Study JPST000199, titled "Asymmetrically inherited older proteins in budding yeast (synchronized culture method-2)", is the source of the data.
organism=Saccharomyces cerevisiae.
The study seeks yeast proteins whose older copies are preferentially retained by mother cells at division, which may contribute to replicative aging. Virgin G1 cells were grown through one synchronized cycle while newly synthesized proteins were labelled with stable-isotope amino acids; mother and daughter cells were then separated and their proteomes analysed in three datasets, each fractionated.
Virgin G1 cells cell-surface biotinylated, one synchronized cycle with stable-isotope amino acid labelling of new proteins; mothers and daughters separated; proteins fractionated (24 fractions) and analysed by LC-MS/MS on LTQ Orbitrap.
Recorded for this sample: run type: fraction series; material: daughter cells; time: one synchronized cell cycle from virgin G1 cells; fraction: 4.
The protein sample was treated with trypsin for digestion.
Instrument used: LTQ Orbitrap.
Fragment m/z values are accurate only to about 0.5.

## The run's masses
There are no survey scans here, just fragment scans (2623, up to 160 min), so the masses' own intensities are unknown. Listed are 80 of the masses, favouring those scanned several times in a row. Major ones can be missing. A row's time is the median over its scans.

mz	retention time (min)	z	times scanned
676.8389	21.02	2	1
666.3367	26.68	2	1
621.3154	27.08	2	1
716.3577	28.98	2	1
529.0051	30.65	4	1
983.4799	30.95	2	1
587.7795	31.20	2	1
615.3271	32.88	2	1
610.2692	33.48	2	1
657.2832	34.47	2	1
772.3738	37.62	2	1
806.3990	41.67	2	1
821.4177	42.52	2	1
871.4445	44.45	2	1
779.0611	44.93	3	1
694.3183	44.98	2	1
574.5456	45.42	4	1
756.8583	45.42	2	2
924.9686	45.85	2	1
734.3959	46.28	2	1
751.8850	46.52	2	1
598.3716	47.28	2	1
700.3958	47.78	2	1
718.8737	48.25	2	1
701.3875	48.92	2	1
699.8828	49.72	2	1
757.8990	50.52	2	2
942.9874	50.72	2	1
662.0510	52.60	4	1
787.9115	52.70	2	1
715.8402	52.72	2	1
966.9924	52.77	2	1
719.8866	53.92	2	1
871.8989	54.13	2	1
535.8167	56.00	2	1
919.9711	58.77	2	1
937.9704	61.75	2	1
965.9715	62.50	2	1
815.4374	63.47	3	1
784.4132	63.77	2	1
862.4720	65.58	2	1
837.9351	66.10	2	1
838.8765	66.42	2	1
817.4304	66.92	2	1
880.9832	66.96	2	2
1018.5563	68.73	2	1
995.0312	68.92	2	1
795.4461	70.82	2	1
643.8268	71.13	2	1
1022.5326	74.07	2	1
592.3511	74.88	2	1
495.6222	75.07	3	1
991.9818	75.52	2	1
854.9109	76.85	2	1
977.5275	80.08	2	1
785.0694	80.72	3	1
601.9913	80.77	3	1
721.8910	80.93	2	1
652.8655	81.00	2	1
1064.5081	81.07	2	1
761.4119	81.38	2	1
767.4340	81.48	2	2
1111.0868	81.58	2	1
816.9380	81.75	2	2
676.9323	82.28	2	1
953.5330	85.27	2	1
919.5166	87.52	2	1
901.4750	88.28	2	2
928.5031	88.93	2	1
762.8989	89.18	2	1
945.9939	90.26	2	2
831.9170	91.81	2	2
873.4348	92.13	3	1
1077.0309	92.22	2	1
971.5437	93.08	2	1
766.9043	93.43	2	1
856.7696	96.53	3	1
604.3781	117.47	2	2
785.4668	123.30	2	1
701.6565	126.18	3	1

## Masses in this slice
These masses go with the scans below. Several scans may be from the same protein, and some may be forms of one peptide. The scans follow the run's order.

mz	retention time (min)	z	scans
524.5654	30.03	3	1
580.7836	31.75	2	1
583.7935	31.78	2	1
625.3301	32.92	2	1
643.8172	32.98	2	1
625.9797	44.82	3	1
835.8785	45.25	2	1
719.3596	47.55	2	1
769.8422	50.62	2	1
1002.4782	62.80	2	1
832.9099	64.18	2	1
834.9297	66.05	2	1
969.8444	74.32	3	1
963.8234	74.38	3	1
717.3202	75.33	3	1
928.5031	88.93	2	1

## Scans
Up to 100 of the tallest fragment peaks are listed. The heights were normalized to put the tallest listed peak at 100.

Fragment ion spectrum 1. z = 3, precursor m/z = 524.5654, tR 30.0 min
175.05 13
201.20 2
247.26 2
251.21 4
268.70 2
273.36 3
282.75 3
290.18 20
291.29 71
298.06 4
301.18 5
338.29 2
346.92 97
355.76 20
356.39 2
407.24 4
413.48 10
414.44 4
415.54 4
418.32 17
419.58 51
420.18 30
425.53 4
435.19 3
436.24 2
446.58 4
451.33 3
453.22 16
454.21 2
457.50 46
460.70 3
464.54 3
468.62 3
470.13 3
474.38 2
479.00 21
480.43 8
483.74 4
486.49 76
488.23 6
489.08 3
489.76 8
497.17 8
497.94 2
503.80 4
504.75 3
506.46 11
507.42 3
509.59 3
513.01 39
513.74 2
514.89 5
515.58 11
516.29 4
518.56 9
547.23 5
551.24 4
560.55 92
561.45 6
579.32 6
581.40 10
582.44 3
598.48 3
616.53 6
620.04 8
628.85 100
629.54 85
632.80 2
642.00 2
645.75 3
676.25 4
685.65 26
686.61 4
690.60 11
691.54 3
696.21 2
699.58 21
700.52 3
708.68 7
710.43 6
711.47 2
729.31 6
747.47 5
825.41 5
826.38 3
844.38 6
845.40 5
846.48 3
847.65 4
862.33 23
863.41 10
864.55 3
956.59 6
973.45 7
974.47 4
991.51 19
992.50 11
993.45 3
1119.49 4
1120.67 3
Matches:
- DSIHYMDEYKDR (99%)
Peak labels:
175.05  y1
290.18  y2
418.32  y3
581.40  y4
291.29  y4(2+)
710.43  y5
355.76  y5(2+)
825.41  y6
413.48  y6(2+)
956.59  y7
479.00  y7(2+)
1119.49  y8
560.55  y8(2+)
628.85  y9(2+)
419.58  y9(3+)
685.65  y10(2+)
457.50  y10(3+)
486.49  y11(3+)
453.22  b4
747.47  b6
862.33  b7
991.51  b8
699.58  b11(2+)
690.60  b11-18(2+)
518.56  prec-18(3+)
454.21  b4 13C
582.44  y4 13C
711.47  y5 13C
826.38  y6 13C
863.41  b7 13C
992.50  b8 13C
1120.67  y8 13C

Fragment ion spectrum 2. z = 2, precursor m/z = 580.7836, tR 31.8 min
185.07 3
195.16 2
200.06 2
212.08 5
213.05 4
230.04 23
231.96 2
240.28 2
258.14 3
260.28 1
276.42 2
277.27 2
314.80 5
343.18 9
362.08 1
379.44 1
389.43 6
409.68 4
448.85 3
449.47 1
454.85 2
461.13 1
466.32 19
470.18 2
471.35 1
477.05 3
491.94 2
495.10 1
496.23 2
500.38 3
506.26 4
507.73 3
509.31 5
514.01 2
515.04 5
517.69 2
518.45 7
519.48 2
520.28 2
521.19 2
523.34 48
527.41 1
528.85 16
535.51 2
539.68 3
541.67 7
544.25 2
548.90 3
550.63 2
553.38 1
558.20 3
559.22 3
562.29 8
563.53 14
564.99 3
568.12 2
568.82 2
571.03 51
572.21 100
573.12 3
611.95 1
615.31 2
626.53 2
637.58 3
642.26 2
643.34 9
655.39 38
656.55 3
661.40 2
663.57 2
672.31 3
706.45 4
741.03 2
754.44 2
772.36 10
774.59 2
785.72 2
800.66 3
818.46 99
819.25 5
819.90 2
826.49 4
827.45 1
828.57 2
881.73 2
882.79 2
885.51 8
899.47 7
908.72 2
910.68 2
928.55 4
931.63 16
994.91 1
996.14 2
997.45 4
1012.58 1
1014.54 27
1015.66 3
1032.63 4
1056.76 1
Matches:
- DNIYHELEK (99%)
Peak labels:
389.43  y3
655.39  y5
818.46  y6
931.63  y7
466.32  y7(2+)
523.34  y8(2+)
230.04  b2
343.18  b3
506.26  b4
643.34  b5
772.36  b6
885.51  b7
1014.54  b8
500.38  y4-18
212.08  b2-18
754.44  b6-18
997.45  b8-17
572.21  prec-18(2+)
656.55  y5 13C
1015.66  b8 13C

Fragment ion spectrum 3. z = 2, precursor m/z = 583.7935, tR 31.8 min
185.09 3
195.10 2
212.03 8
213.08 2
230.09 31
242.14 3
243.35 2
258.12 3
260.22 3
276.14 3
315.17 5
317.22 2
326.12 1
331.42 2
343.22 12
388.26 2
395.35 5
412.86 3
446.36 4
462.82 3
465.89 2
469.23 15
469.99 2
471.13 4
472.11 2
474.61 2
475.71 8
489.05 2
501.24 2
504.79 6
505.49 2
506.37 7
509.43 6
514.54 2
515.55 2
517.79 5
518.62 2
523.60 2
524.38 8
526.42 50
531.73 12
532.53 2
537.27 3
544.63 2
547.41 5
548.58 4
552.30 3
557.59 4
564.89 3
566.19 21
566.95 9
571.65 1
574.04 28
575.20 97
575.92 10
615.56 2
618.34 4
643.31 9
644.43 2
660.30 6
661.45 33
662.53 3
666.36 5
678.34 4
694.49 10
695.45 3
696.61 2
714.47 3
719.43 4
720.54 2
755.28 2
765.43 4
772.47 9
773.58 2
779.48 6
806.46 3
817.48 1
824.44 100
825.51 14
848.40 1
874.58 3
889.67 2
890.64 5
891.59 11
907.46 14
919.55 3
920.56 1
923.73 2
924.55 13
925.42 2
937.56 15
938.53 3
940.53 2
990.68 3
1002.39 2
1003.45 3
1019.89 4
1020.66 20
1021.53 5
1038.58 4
Against scan 2, this peptide measures about 6.02 Da heavier. Shared peaks include that scan's b2, b3, b5 and b6. Shifted by that mass, divided by the ion's charge: that scan's y3 to 395.35, y5 to 661.45, y6 to 824.44, y7 to 937.56, y7(2+) to 469.23.
Matches:
- DNIYHELEK[Label:13C(6)] (99%)
Peak labels:
395.35  y3
524.38  y4
661.45  y5
824.44  y6
937.56  y7
469.23  y7(2+)
526.42  y8(2+)
230.09  b2
343.22  b3
643.31  b5
772.47  b6
806.46  y6-18
919.55  y7-18
212.03  b2-18
755.28  b6-17
315.17  a3
575.20  prec-18(2+)
662.53  y5 13C
773.58  b6 13C
825.51  y6 13C
938.53  y7 13C

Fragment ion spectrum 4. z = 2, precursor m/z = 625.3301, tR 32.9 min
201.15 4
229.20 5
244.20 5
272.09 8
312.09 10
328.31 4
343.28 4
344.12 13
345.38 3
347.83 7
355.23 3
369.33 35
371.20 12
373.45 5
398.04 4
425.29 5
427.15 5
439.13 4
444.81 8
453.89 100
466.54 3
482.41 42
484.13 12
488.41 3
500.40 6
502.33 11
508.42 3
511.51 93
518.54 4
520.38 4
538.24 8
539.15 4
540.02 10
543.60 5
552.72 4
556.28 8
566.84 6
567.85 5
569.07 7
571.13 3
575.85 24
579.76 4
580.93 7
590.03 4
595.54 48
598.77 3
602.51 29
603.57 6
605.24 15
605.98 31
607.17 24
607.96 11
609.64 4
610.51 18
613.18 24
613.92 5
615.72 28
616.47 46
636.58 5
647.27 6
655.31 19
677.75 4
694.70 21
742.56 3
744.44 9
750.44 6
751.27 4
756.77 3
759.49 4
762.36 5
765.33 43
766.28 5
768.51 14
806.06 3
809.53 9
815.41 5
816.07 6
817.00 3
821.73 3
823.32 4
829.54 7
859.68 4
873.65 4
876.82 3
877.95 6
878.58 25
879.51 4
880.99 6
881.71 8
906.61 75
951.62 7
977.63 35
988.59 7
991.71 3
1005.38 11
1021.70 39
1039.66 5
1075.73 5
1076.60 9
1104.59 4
Matches:
- VEDPDVIIGHR (99%)
Peak labels:
369.33  y3
482.41  y4
595.54  y5
694.70  y6
809.53  y7
906.61  y8
453.89  y8(2+)
1021.70  y9
511.51  y9(2+)
575.85  y10(2+)
229.20  b2
344.12  b3
556.28  b5
655.31  b6
768.51  b7
881.71  b8
1075.73  b10
750.44  b7-18
201.15  a2
616.47  prec-18(2+)

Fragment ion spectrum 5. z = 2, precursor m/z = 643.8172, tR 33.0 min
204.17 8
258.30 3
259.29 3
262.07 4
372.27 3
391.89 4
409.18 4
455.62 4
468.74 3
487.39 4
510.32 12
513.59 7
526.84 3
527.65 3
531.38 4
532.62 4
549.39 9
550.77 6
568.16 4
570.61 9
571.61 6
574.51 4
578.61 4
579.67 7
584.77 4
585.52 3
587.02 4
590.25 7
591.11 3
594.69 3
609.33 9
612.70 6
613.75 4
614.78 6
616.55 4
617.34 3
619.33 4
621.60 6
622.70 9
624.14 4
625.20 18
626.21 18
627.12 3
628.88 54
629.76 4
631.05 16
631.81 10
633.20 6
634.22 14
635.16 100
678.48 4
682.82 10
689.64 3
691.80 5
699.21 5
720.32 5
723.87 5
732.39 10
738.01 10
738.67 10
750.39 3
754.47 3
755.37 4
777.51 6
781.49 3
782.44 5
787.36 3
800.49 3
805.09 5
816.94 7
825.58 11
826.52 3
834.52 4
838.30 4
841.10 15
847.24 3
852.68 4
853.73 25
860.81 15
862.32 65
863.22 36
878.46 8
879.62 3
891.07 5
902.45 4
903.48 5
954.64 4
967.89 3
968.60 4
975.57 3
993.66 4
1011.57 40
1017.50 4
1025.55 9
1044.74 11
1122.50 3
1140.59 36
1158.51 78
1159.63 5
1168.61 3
Matches:
- KFGTDEVTFDK (99%)
Peak labels:
262.07  y2
409.18  y3
510.32  y4
609.33  y5
738.67  y6
853.73  y7
954.64  y8
1011.57  y9
1158.51  y10
549.39  b5
678.48  b6
777.51  b7
878.46  b8
1025.55  b9
1140.59  b10
720.32  y6-18
258.30  b2-18
259.29  b2-17
531.38  b5-18
1122.50  b10-18
635.16  prec-18(2+)
879.62  b8 13C
1159.63  y10 13C

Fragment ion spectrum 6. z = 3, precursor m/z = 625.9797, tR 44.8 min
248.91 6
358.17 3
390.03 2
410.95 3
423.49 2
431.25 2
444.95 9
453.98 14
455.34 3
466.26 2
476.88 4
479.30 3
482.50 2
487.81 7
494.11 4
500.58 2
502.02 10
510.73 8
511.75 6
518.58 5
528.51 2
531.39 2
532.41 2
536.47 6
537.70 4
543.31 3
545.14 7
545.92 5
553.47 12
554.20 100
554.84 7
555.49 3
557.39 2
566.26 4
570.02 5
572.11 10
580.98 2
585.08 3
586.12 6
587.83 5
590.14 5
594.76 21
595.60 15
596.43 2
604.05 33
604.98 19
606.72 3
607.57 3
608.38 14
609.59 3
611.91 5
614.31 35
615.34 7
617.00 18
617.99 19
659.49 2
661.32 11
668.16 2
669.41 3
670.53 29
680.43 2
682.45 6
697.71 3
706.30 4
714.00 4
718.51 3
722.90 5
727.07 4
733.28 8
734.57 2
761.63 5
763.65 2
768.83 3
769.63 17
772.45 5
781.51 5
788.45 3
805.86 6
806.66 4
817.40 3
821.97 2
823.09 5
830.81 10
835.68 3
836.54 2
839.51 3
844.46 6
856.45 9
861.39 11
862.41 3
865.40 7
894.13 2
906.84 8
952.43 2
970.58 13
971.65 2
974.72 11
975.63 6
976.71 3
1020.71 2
Matches:
- TPHEIQEANSVDMSALK[Label:13C(6)] (99%)
Peak labels:
555.49  y5
670.53  y6
769.63  y7
856.45  y8
970.58  y9
835.68  b7
453.98  b8(2+)
1020.71  b9
510.73  b9(2+)
604.05  b11(2+)
661.32  b12(2+)
444.95  b8-18(2+)
502.02  b9-18(2+)
554.20  b10(2+) or y15-18(3+)
971.65  y9 13C

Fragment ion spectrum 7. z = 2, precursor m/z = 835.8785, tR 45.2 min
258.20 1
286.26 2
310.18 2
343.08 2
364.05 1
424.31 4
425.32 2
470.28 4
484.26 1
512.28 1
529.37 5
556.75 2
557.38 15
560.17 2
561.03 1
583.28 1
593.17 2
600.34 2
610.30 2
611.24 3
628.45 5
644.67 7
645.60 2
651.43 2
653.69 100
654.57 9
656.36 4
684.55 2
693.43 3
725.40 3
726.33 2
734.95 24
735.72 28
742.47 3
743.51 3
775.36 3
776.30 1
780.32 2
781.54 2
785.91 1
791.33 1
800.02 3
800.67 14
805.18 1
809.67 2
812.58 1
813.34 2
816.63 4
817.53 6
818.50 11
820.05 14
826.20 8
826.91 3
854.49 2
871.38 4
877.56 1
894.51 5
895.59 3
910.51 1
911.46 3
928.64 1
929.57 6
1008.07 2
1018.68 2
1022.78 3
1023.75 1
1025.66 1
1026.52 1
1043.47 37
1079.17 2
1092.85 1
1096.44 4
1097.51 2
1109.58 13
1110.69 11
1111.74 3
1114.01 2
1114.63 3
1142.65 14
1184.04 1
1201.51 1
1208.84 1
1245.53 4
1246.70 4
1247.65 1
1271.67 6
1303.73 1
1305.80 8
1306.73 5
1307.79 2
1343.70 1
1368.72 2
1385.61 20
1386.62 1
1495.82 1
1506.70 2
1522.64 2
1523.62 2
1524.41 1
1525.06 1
Matches:
- WVNEVNEGSVSC[Carbamidomethyl]YK (99%)
Peak labels:
470.28  y3
557.38  y4
656.36  y5
743.51  y6
800.67  y7
929.57  y8
1043.47  y9
1142.65  y10
1271.67  y11
1385.61  y12
693.43  y12(2+)
529.37  b4
628.45  b5
742.47  b6
871.38  b7
1114.63  b10
1368.72  y12-17
854.49  b7-17
1506.70  b13-18
1386.62  y12 13C

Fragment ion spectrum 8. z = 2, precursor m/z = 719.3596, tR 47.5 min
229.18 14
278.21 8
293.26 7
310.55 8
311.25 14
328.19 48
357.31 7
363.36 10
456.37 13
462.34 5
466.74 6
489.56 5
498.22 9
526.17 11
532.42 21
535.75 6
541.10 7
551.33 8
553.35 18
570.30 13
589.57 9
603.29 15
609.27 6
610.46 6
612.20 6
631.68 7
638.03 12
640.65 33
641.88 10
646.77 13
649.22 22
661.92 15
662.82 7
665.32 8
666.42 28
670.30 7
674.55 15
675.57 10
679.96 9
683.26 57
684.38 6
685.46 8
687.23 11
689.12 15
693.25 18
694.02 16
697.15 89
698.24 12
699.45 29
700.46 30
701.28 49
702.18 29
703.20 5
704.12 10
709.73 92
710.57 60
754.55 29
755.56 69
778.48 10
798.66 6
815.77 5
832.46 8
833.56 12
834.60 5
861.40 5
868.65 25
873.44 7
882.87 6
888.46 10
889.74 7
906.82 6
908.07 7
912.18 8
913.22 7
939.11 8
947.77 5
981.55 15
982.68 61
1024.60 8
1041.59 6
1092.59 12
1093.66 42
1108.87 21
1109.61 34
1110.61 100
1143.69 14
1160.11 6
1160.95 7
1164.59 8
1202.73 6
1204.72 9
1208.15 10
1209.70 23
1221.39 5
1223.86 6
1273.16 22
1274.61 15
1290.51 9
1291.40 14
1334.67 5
Matches:
- NNVQNIDNELMK[Label:13C(6)] (99%)
Peak labels:
526.17  y4
640.65  y5
755.56  y6
868.65  y7
982.68  y8
1110.61  y9
1209.70  y10
229.18  b2
328.19  b3
456.37  b4
570.30  b5
683.26  b6
798.66  b7
1041.59  b9
1092.59  y9-18
311.25  b3-17
553.35  b5-17
665.32  b6-18
666.42  b6-17
1024.60  b9-17
684.38  b6 13C

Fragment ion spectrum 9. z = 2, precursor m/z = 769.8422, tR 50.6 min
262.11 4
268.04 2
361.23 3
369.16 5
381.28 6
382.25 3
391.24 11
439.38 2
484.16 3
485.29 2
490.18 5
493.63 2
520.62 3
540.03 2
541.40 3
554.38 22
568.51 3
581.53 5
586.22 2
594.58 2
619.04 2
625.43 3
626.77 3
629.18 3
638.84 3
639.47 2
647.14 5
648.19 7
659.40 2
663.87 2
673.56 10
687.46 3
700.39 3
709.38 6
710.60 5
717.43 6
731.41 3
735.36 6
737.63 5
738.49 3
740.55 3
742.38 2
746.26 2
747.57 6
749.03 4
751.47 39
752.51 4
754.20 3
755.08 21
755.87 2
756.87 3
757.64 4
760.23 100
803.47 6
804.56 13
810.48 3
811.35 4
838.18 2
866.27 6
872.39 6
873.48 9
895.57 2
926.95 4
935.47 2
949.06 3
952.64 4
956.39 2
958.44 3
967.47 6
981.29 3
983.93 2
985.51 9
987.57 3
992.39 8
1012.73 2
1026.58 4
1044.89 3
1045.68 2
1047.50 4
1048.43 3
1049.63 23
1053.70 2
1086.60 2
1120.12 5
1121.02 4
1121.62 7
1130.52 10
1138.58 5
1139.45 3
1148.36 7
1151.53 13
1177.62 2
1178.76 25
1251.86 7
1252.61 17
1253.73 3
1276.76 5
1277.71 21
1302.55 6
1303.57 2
Matches:
- TC[Carbamidomethyl]VEGGMMLYSER[Label:13C(6)] (99%)
Peak labels:
673.56  y5
804.56  y6
1049.63  y9
1178.76  y10
1277.71  y11
361.23  b3
735.36  b7
717.43  b7-18

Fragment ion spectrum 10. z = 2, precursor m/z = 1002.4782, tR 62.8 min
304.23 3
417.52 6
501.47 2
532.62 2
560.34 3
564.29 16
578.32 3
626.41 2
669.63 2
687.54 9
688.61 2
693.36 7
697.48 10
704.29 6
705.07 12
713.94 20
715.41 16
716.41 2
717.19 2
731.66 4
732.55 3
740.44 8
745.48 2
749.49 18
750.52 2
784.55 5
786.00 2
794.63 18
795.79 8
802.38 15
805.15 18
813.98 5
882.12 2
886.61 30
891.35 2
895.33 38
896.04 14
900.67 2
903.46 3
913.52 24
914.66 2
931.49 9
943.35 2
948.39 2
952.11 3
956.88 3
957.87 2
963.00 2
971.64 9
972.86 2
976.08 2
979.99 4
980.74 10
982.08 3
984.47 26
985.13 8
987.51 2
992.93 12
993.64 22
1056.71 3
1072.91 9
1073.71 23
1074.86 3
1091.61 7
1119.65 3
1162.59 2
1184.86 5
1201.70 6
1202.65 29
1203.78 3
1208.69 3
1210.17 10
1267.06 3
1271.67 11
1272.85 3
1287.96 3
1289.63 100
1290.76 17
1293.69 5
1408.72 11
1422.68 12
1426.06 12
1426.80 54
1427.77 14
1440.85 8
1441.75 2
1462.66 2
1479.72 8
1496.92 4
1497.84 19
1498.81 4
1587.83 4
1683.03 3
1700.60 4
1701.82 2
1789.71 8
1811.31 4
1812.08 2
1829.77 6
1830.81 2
Matches:
- TIYEAHSEC[Carbamidomethyl]LTEFIER[Label:13C(6)] (99%)
Peak labels:
913.52  y7
1073.71  y8
1202.65  y9
1289.63  y10
1426.80  y11
713.94  y11(2+)
1497.84  y12
749.49  y12(2+)
813.98  y13(2+)
1789.71  y14
895.33  y14(2+)
952.11  y15(2+)
578.32  b5
715.41  b6
802.38  b7
931.49  b8
1091.61  b9
1056.71  y8-17
1271.67  y10-18
1408.72  y11-18
705.07  y11-18(2+)
1479.72  y12-18
805.15  y13-18(2+)
886.61  y14-18(2+)
560.34  b5-18
697.48  b6-18
784.55  b7-18
687.54  a6
993.64  prec-18(2+)
716.41  b6 13C
914.66  y7 13C
1074.86  y8 13C
1203.78  y9 13C
1272.85  y10-18 13C
1290.76  y10 13C
1427.77  y11 13C
1498.81  y12 13C

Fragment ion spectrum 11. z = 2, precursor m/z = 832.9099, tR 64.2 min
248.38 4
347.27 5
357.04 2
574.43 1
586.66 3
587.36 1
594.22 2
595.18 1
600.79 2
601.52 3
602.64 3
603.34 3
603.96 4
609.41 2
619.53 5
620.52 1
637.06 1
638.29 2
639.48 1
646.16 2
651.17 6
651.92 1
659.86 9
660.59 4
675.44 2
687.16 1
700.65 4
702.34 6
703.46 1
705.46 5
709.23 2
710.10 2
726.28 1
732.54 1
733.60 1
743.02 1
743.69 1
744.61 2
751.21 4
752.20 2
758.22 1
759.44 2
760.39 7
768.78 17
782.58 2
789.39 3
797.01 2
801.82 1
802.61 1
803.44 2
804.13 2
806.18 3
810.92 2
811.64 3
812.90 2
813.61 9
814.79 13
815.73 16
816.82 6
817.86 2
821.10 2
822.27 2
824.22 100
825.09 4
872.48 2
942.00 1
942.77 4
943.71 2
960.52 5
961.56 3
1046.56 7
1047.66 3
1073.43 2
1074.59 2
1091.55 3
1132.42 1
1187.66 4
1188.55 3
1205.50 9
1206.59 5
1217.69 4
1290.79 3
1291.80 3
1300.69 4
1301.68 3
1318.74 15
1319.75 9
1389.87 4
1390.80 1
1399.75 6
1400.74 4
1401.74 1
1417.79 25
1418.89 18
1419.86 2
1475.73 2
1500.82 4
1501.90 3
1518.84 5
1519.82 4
Matches:
- EWFRPDEMNIVTK (99%)
Peak labels:
248.38  y2
347.27  y3
705.46  y6
1046.56  y9
768.78  y12(2+)
619.53  b4
960.52  b7
1091.55  b8
1205.50  b9
1318.74  b10
659.86  b10(2+)
1417.79  b11
601.52  b4-18
1187.66  b9-18
1300.69  b10-18
1399.75  b11-18
1500.82  b12-18
803.44  a6
1290.79  a10
824.22  prec-18(2+)
620.52  b4 13C
961.56  b7 13C
1047.66  y9 13C
1206.59  b9 13C
1319.75  b10 13C
1418.89  b11 13C

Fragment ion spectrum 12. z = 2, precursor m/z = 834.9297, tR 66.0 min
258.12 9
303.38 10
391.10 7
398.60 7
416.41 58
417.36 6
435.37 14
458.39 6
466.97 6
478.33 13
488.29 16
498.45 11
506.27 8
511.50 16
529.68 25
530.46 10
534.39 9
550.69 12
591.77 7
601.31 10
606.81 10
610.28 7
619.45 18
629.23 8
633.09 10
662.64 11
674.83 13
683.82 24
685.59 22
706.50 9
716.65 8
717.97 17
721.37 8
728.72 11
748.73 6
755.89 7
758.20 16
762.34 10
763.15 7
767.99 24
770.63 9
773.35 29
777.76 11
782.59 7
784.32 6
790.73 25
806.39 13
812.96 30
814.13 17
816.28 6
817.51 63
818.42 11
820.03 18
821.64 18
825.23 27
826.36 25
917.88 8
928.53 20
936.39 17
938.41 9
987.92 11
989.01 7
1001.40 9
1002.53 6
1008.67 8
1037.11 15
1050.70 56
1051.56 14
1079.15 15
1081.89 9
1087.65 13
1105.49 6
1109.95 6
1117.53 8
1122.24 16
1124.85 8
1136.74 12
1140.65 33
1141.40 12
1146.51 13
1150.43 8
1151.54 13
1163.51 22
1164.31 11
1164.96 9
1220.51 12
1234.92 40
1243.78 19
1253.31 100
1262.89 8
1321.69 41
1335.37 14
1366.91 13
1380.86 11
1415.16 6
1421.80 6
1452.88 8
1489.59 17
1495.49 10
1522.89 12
Matches:
- YAISALNYEDLPTAK (99%)
Peak labels:
416.41  y4
529.68  y5
773.35  y7
936.39  y8
1050.70  y9
1163.51  y10
1234.92  y11
1321.69  y12
717.97  y13(2+)
435.37  b4
506.27  b5
619.45  b6
1140.65  b10
1522.89  b14
511.50  y5-18
488.29  b5-18
601.31  b6-18
716.65  b7-17
478.33  a5
1051.56  y9 13C
1164.31  y10 13C

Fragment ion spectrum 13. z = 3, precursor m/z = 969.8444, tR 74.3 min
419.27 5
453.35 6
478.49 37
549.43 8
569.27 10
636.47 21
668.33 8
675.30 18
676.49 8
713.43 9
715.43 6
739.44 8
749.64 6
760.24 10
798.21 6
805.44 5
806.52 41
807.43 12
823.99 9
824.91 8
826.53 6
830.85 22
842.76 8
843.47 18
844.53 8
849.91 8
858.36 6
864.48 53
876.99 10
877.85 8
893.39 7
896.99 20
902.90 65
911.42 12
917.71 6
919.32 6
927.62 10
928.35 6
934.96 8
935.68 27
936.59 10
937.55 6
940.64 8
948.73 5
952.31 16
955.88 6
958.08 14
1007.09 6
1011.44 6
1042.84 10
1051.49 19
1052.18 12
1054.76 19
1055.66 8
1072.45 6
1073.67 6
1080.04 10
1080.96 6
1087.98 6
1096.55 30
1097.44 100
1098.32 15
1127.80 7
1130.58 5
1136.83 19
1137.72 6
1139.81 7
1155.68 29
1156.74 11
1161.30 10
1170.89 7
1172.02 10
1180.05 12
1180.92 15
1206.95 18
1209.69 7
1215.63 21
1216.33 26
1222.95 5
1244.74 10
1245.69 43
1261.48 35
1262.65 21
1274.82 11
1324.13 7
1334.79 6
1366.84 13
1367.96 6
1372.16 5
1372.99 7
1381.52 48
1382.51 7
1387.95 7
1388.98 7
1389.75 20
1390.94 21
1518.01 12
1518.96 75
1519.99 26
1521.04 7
Matches:
- SDDTPAK[Label:13C(6)]PSSSGMK[Label:13C(6)]PFLTLEGISAPLDK[Label:13C(6)] (90%)
Peak labels:
478.49  y4
549.43  y5
636.47  y6
749.64  y7
806.52  y8
935.68  y9
1161.30  y22(2+)
1245.69  y24(2+)
830.85  y24(3+)
864.48  y25(3+)
902.90  y26(3+)
419.27  b4
453.35  b9(2+)
1080.04  b21(2+)
1215.63  b24(2+)
843.47  b25(3+)
917.71  y9-18
1042.84  b20-18(2+)
1206.95  b24-18(2+)
1136.83  b22(2+) or b12
807.43  y8 13C
936.59  y9 13C

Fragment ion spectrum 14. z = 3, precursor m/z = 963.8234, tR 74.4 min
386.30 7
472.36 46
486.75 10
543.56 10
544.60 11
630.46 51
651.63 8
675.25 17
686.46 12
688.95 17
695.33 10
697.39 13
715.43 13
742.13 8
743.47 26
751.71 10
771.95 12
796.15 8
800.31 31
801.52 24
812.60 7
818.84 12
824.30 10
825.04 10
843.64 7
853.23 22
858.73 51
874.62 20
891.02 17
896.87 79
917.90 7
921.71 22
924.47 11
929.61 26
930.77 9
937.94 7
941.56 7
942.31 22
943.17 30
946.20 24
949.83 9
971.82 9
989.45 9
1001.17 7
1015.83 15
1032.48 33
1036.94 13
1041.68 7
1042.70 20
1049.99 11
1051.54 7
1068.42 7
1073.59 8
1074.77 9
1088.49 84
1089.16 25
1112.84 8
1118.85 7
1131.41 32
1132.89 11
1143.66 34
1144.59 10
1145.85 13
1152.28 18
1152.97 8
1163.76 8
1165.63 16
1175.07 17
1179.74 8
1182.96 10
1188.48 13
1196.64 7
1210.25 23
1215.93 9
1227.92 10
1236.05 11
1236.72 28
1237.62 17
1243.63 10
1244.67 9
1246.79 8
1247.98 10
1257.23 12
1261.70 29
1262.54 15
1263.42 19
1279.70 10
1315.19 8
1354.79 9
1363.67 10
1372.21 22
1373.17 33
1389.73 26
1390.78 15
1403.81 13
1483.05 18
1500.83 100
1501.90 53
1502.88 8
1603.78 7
Matches:
- SDDTPAKPSSSGMKPFLTLEGISAPLDK (99%)
Peak labels:
472.36  y4
630.46  y6
743.47  y7
929.61  y9
1042.70  y10
1143.66  y11
1403.81  y13
1500.83  y14
1088.49  y21(2+)
1152.28  y22(2+)
896.87  y26(3+)
715.43  b7
812.60  b8
1073.59  b11
1261.70  b13
1389.73  b14
695.33  b14(2+)
924.47  b18(2+)
1372.21  b27(2+)
697.39  b7-18
1243.63  b13-18
686.46  b14-18(2+)
930.77  y9 13C
1144.59  y11 13C
1244.67  b13-18 13C
1262.54  b13 13C
1390.78  b14 13C
1501.90  y14 13C

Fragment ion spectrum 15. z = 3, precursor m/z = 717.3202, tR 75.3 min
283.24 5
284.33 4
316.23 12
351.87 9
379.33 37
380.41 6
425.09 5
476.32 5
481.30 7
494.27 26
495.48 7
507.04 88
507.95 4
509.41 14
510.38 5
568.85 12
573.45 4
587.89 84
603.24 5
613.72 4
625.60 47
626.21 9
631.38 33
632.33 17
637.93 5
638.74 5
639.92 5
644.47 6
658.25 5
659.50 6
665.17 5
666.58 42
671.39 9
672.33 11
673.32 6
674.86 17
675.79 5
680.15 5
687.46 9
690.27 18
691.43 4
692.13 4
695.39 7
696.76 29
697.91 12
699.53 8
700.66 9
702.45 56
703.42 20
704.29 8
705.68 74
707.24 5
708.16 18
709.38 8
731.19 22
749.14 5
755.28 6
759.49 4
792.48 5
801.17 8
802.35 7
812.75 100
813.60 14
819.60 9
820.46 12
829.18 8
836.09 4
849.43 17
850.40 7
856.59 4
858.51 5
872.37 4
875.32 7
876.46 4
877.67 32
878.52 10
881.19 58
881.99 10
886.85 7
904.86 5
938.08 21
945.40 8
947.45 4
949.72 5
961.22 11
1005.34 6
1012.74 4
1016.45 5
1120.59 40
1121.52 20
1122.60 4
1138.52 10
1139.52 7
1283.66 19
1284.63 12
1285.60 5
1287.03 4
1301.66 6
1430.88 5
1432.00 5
Matches:
- EFIHYEGFDYFAHDGFR (99%)
Peak labels:
379.33  y3
494.27  y4
631.38  y5
316.23  y5(2+)
702.45  y6
351.87  y6(2+)
849.43  y7
507.04  y8(2+)
637.93  y10(2+)
666.58  y11(2+)
731.19  y12(2+)
812.75  y13(2+)
881.19  y14(2+)
587.89  y14(3+)
625.60  y15(3+)
690.27  b5
819.60  b6
1138.52  b9
1301.66  b10
476.32  y4-18
509.41  b4-18
672.33  b5-18
858.51  b7-18
1283.66  b10-18
877.67  b14-18(2+)
380.41  y3 13C
510.38  b4-18 13C
632.33  y5 13C
673.32  b5-18 13C
691.43  b5 13C
703.42  y6 13C
850.40  y7 13C
1139.52  b9 13C
1284.63  b10-18 13C

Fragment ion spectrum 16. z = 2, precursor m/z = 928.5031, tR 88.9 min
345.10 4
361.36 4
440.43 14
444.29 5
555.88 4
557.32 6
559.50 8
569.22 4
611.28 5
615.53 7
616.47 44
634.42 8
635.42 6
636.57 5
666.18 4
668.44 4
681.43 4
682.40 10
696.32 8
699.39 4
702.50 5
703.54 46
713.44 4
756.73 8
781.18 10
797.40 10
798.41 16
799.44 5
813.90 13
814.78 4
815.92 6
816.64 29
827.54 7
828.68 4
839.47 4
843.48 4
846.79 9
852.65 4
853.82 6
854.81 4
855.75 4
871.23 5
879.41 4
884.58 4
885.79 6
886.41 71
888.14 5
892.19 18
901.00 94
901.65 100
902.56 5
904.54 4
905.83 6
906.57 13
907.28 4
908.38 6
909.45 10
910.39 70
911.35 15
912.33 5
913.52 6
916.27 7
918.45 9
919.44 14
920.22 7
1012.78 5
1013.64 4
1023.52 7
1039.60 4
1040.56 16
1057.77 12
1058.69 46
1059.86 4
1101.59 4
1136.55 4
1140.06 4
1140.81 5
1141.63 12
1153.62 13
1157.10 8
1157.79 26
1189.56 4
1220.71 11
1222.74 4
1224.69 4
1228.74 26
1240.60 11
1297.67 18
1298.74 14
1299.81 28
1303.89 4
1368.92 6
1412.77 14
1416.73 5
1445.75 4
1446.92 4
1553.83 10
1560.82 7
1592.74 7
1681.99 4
Matches:
- NDDVIAAVEIISGLHQR[Label:13C(6)] (99%)
Peak labels:
559.50  y4
616.47  y5
703.54  y6
816.64  y7
1058.69  y9
1157.79  y10
1228.74  y11
1299.81  y12
1412.77  y13
756.73  y14(2+)
813.90  y15(2+)
345.10  b3
444.29  b4
557.32  b5
699.39  b7
798.41  b8
1040.56  b10
1153.62  b11
1240.60  b12
1297.67  b13
611.28  b6-17
681.43  b7-18
682.40  b7-17
909.45  b9-18
910.39  b9-17
1023.52  b10-17
1136.55  b11-17
1222.74  b12-18
919.44  prec-18(2+)
911.35  b9-17 13C
1059.86  y9 13C
1298.74  b13 13C

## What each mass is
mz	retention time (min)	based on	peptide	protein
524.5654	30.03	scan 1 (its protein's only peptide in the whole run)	DSIHYMDEYKDR	PBY1 (rests on one peptide)
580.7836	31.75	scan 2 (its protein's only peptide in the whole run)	DNIYHELEK	BZZ1 (rests on one peptide)
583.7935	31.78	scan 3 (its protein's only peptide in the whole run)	DNIYHELEK[Label:13C(6)]	BZZ1 (rests on one peptide)
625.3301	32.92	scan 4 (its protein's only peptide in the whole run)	VEDPDVIIGHR	POL1 (rests on one peptide)
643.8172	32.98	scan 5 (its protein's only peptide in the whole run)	KFGTDEVTFDK	RRP17 (rests on one peptide)
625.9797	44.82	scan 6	TPHEIQEANSVDMSALK[Label:13C(6)]	RIP1
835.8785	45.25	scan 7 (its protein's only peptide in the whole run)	WVNEVNEGSVSC[Carbamidomethyl]YK	MRS6 (rests on one peptide)
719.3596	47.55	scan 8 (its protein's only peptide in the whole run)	NNVQNIDNELMK[Label:13C(6)]	UBP2 (rests on one peptide)
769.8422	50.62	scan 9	TC[Carbamidomethyl]VEGGMMLYSER[Label:13C(6)]	SEC18
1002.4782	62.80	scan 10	TIYEAHSEC[Carbamidomethyl]LTEFIER[Label:13C(6)]	SEC31
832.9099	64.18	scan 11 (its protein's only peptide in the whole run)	EWFRPDEMNIVTK	PRM15 (rests on one peptide)
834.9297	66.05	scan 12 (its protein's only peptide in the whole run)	YAISALNYEDLPTAK	VTA1 (rests on one peptide)
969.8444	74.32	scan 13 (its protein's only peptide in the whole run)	SDDTPAK[Label:13C(6)]PSSSGMK[Label:13C(6)]PFLTLEGISAPLDK[Label:13C(6)]	LEU1 (rests on one peptide)
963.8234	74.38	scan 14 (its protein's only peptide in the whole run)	SDDTPAKPSSSGMKPFLTLEGISAPLDK	LEU1 (rests on one peptide)
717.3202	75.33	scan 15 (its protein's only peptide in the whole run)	EFIHYEGFDYFAHDGFR	UBP15 (rests on one peptide)
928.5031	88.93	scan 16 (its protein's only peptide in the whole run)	NDDVIAAVEIISGLHQR[Label:13C(6)]	NMD2 (rests on one peptide)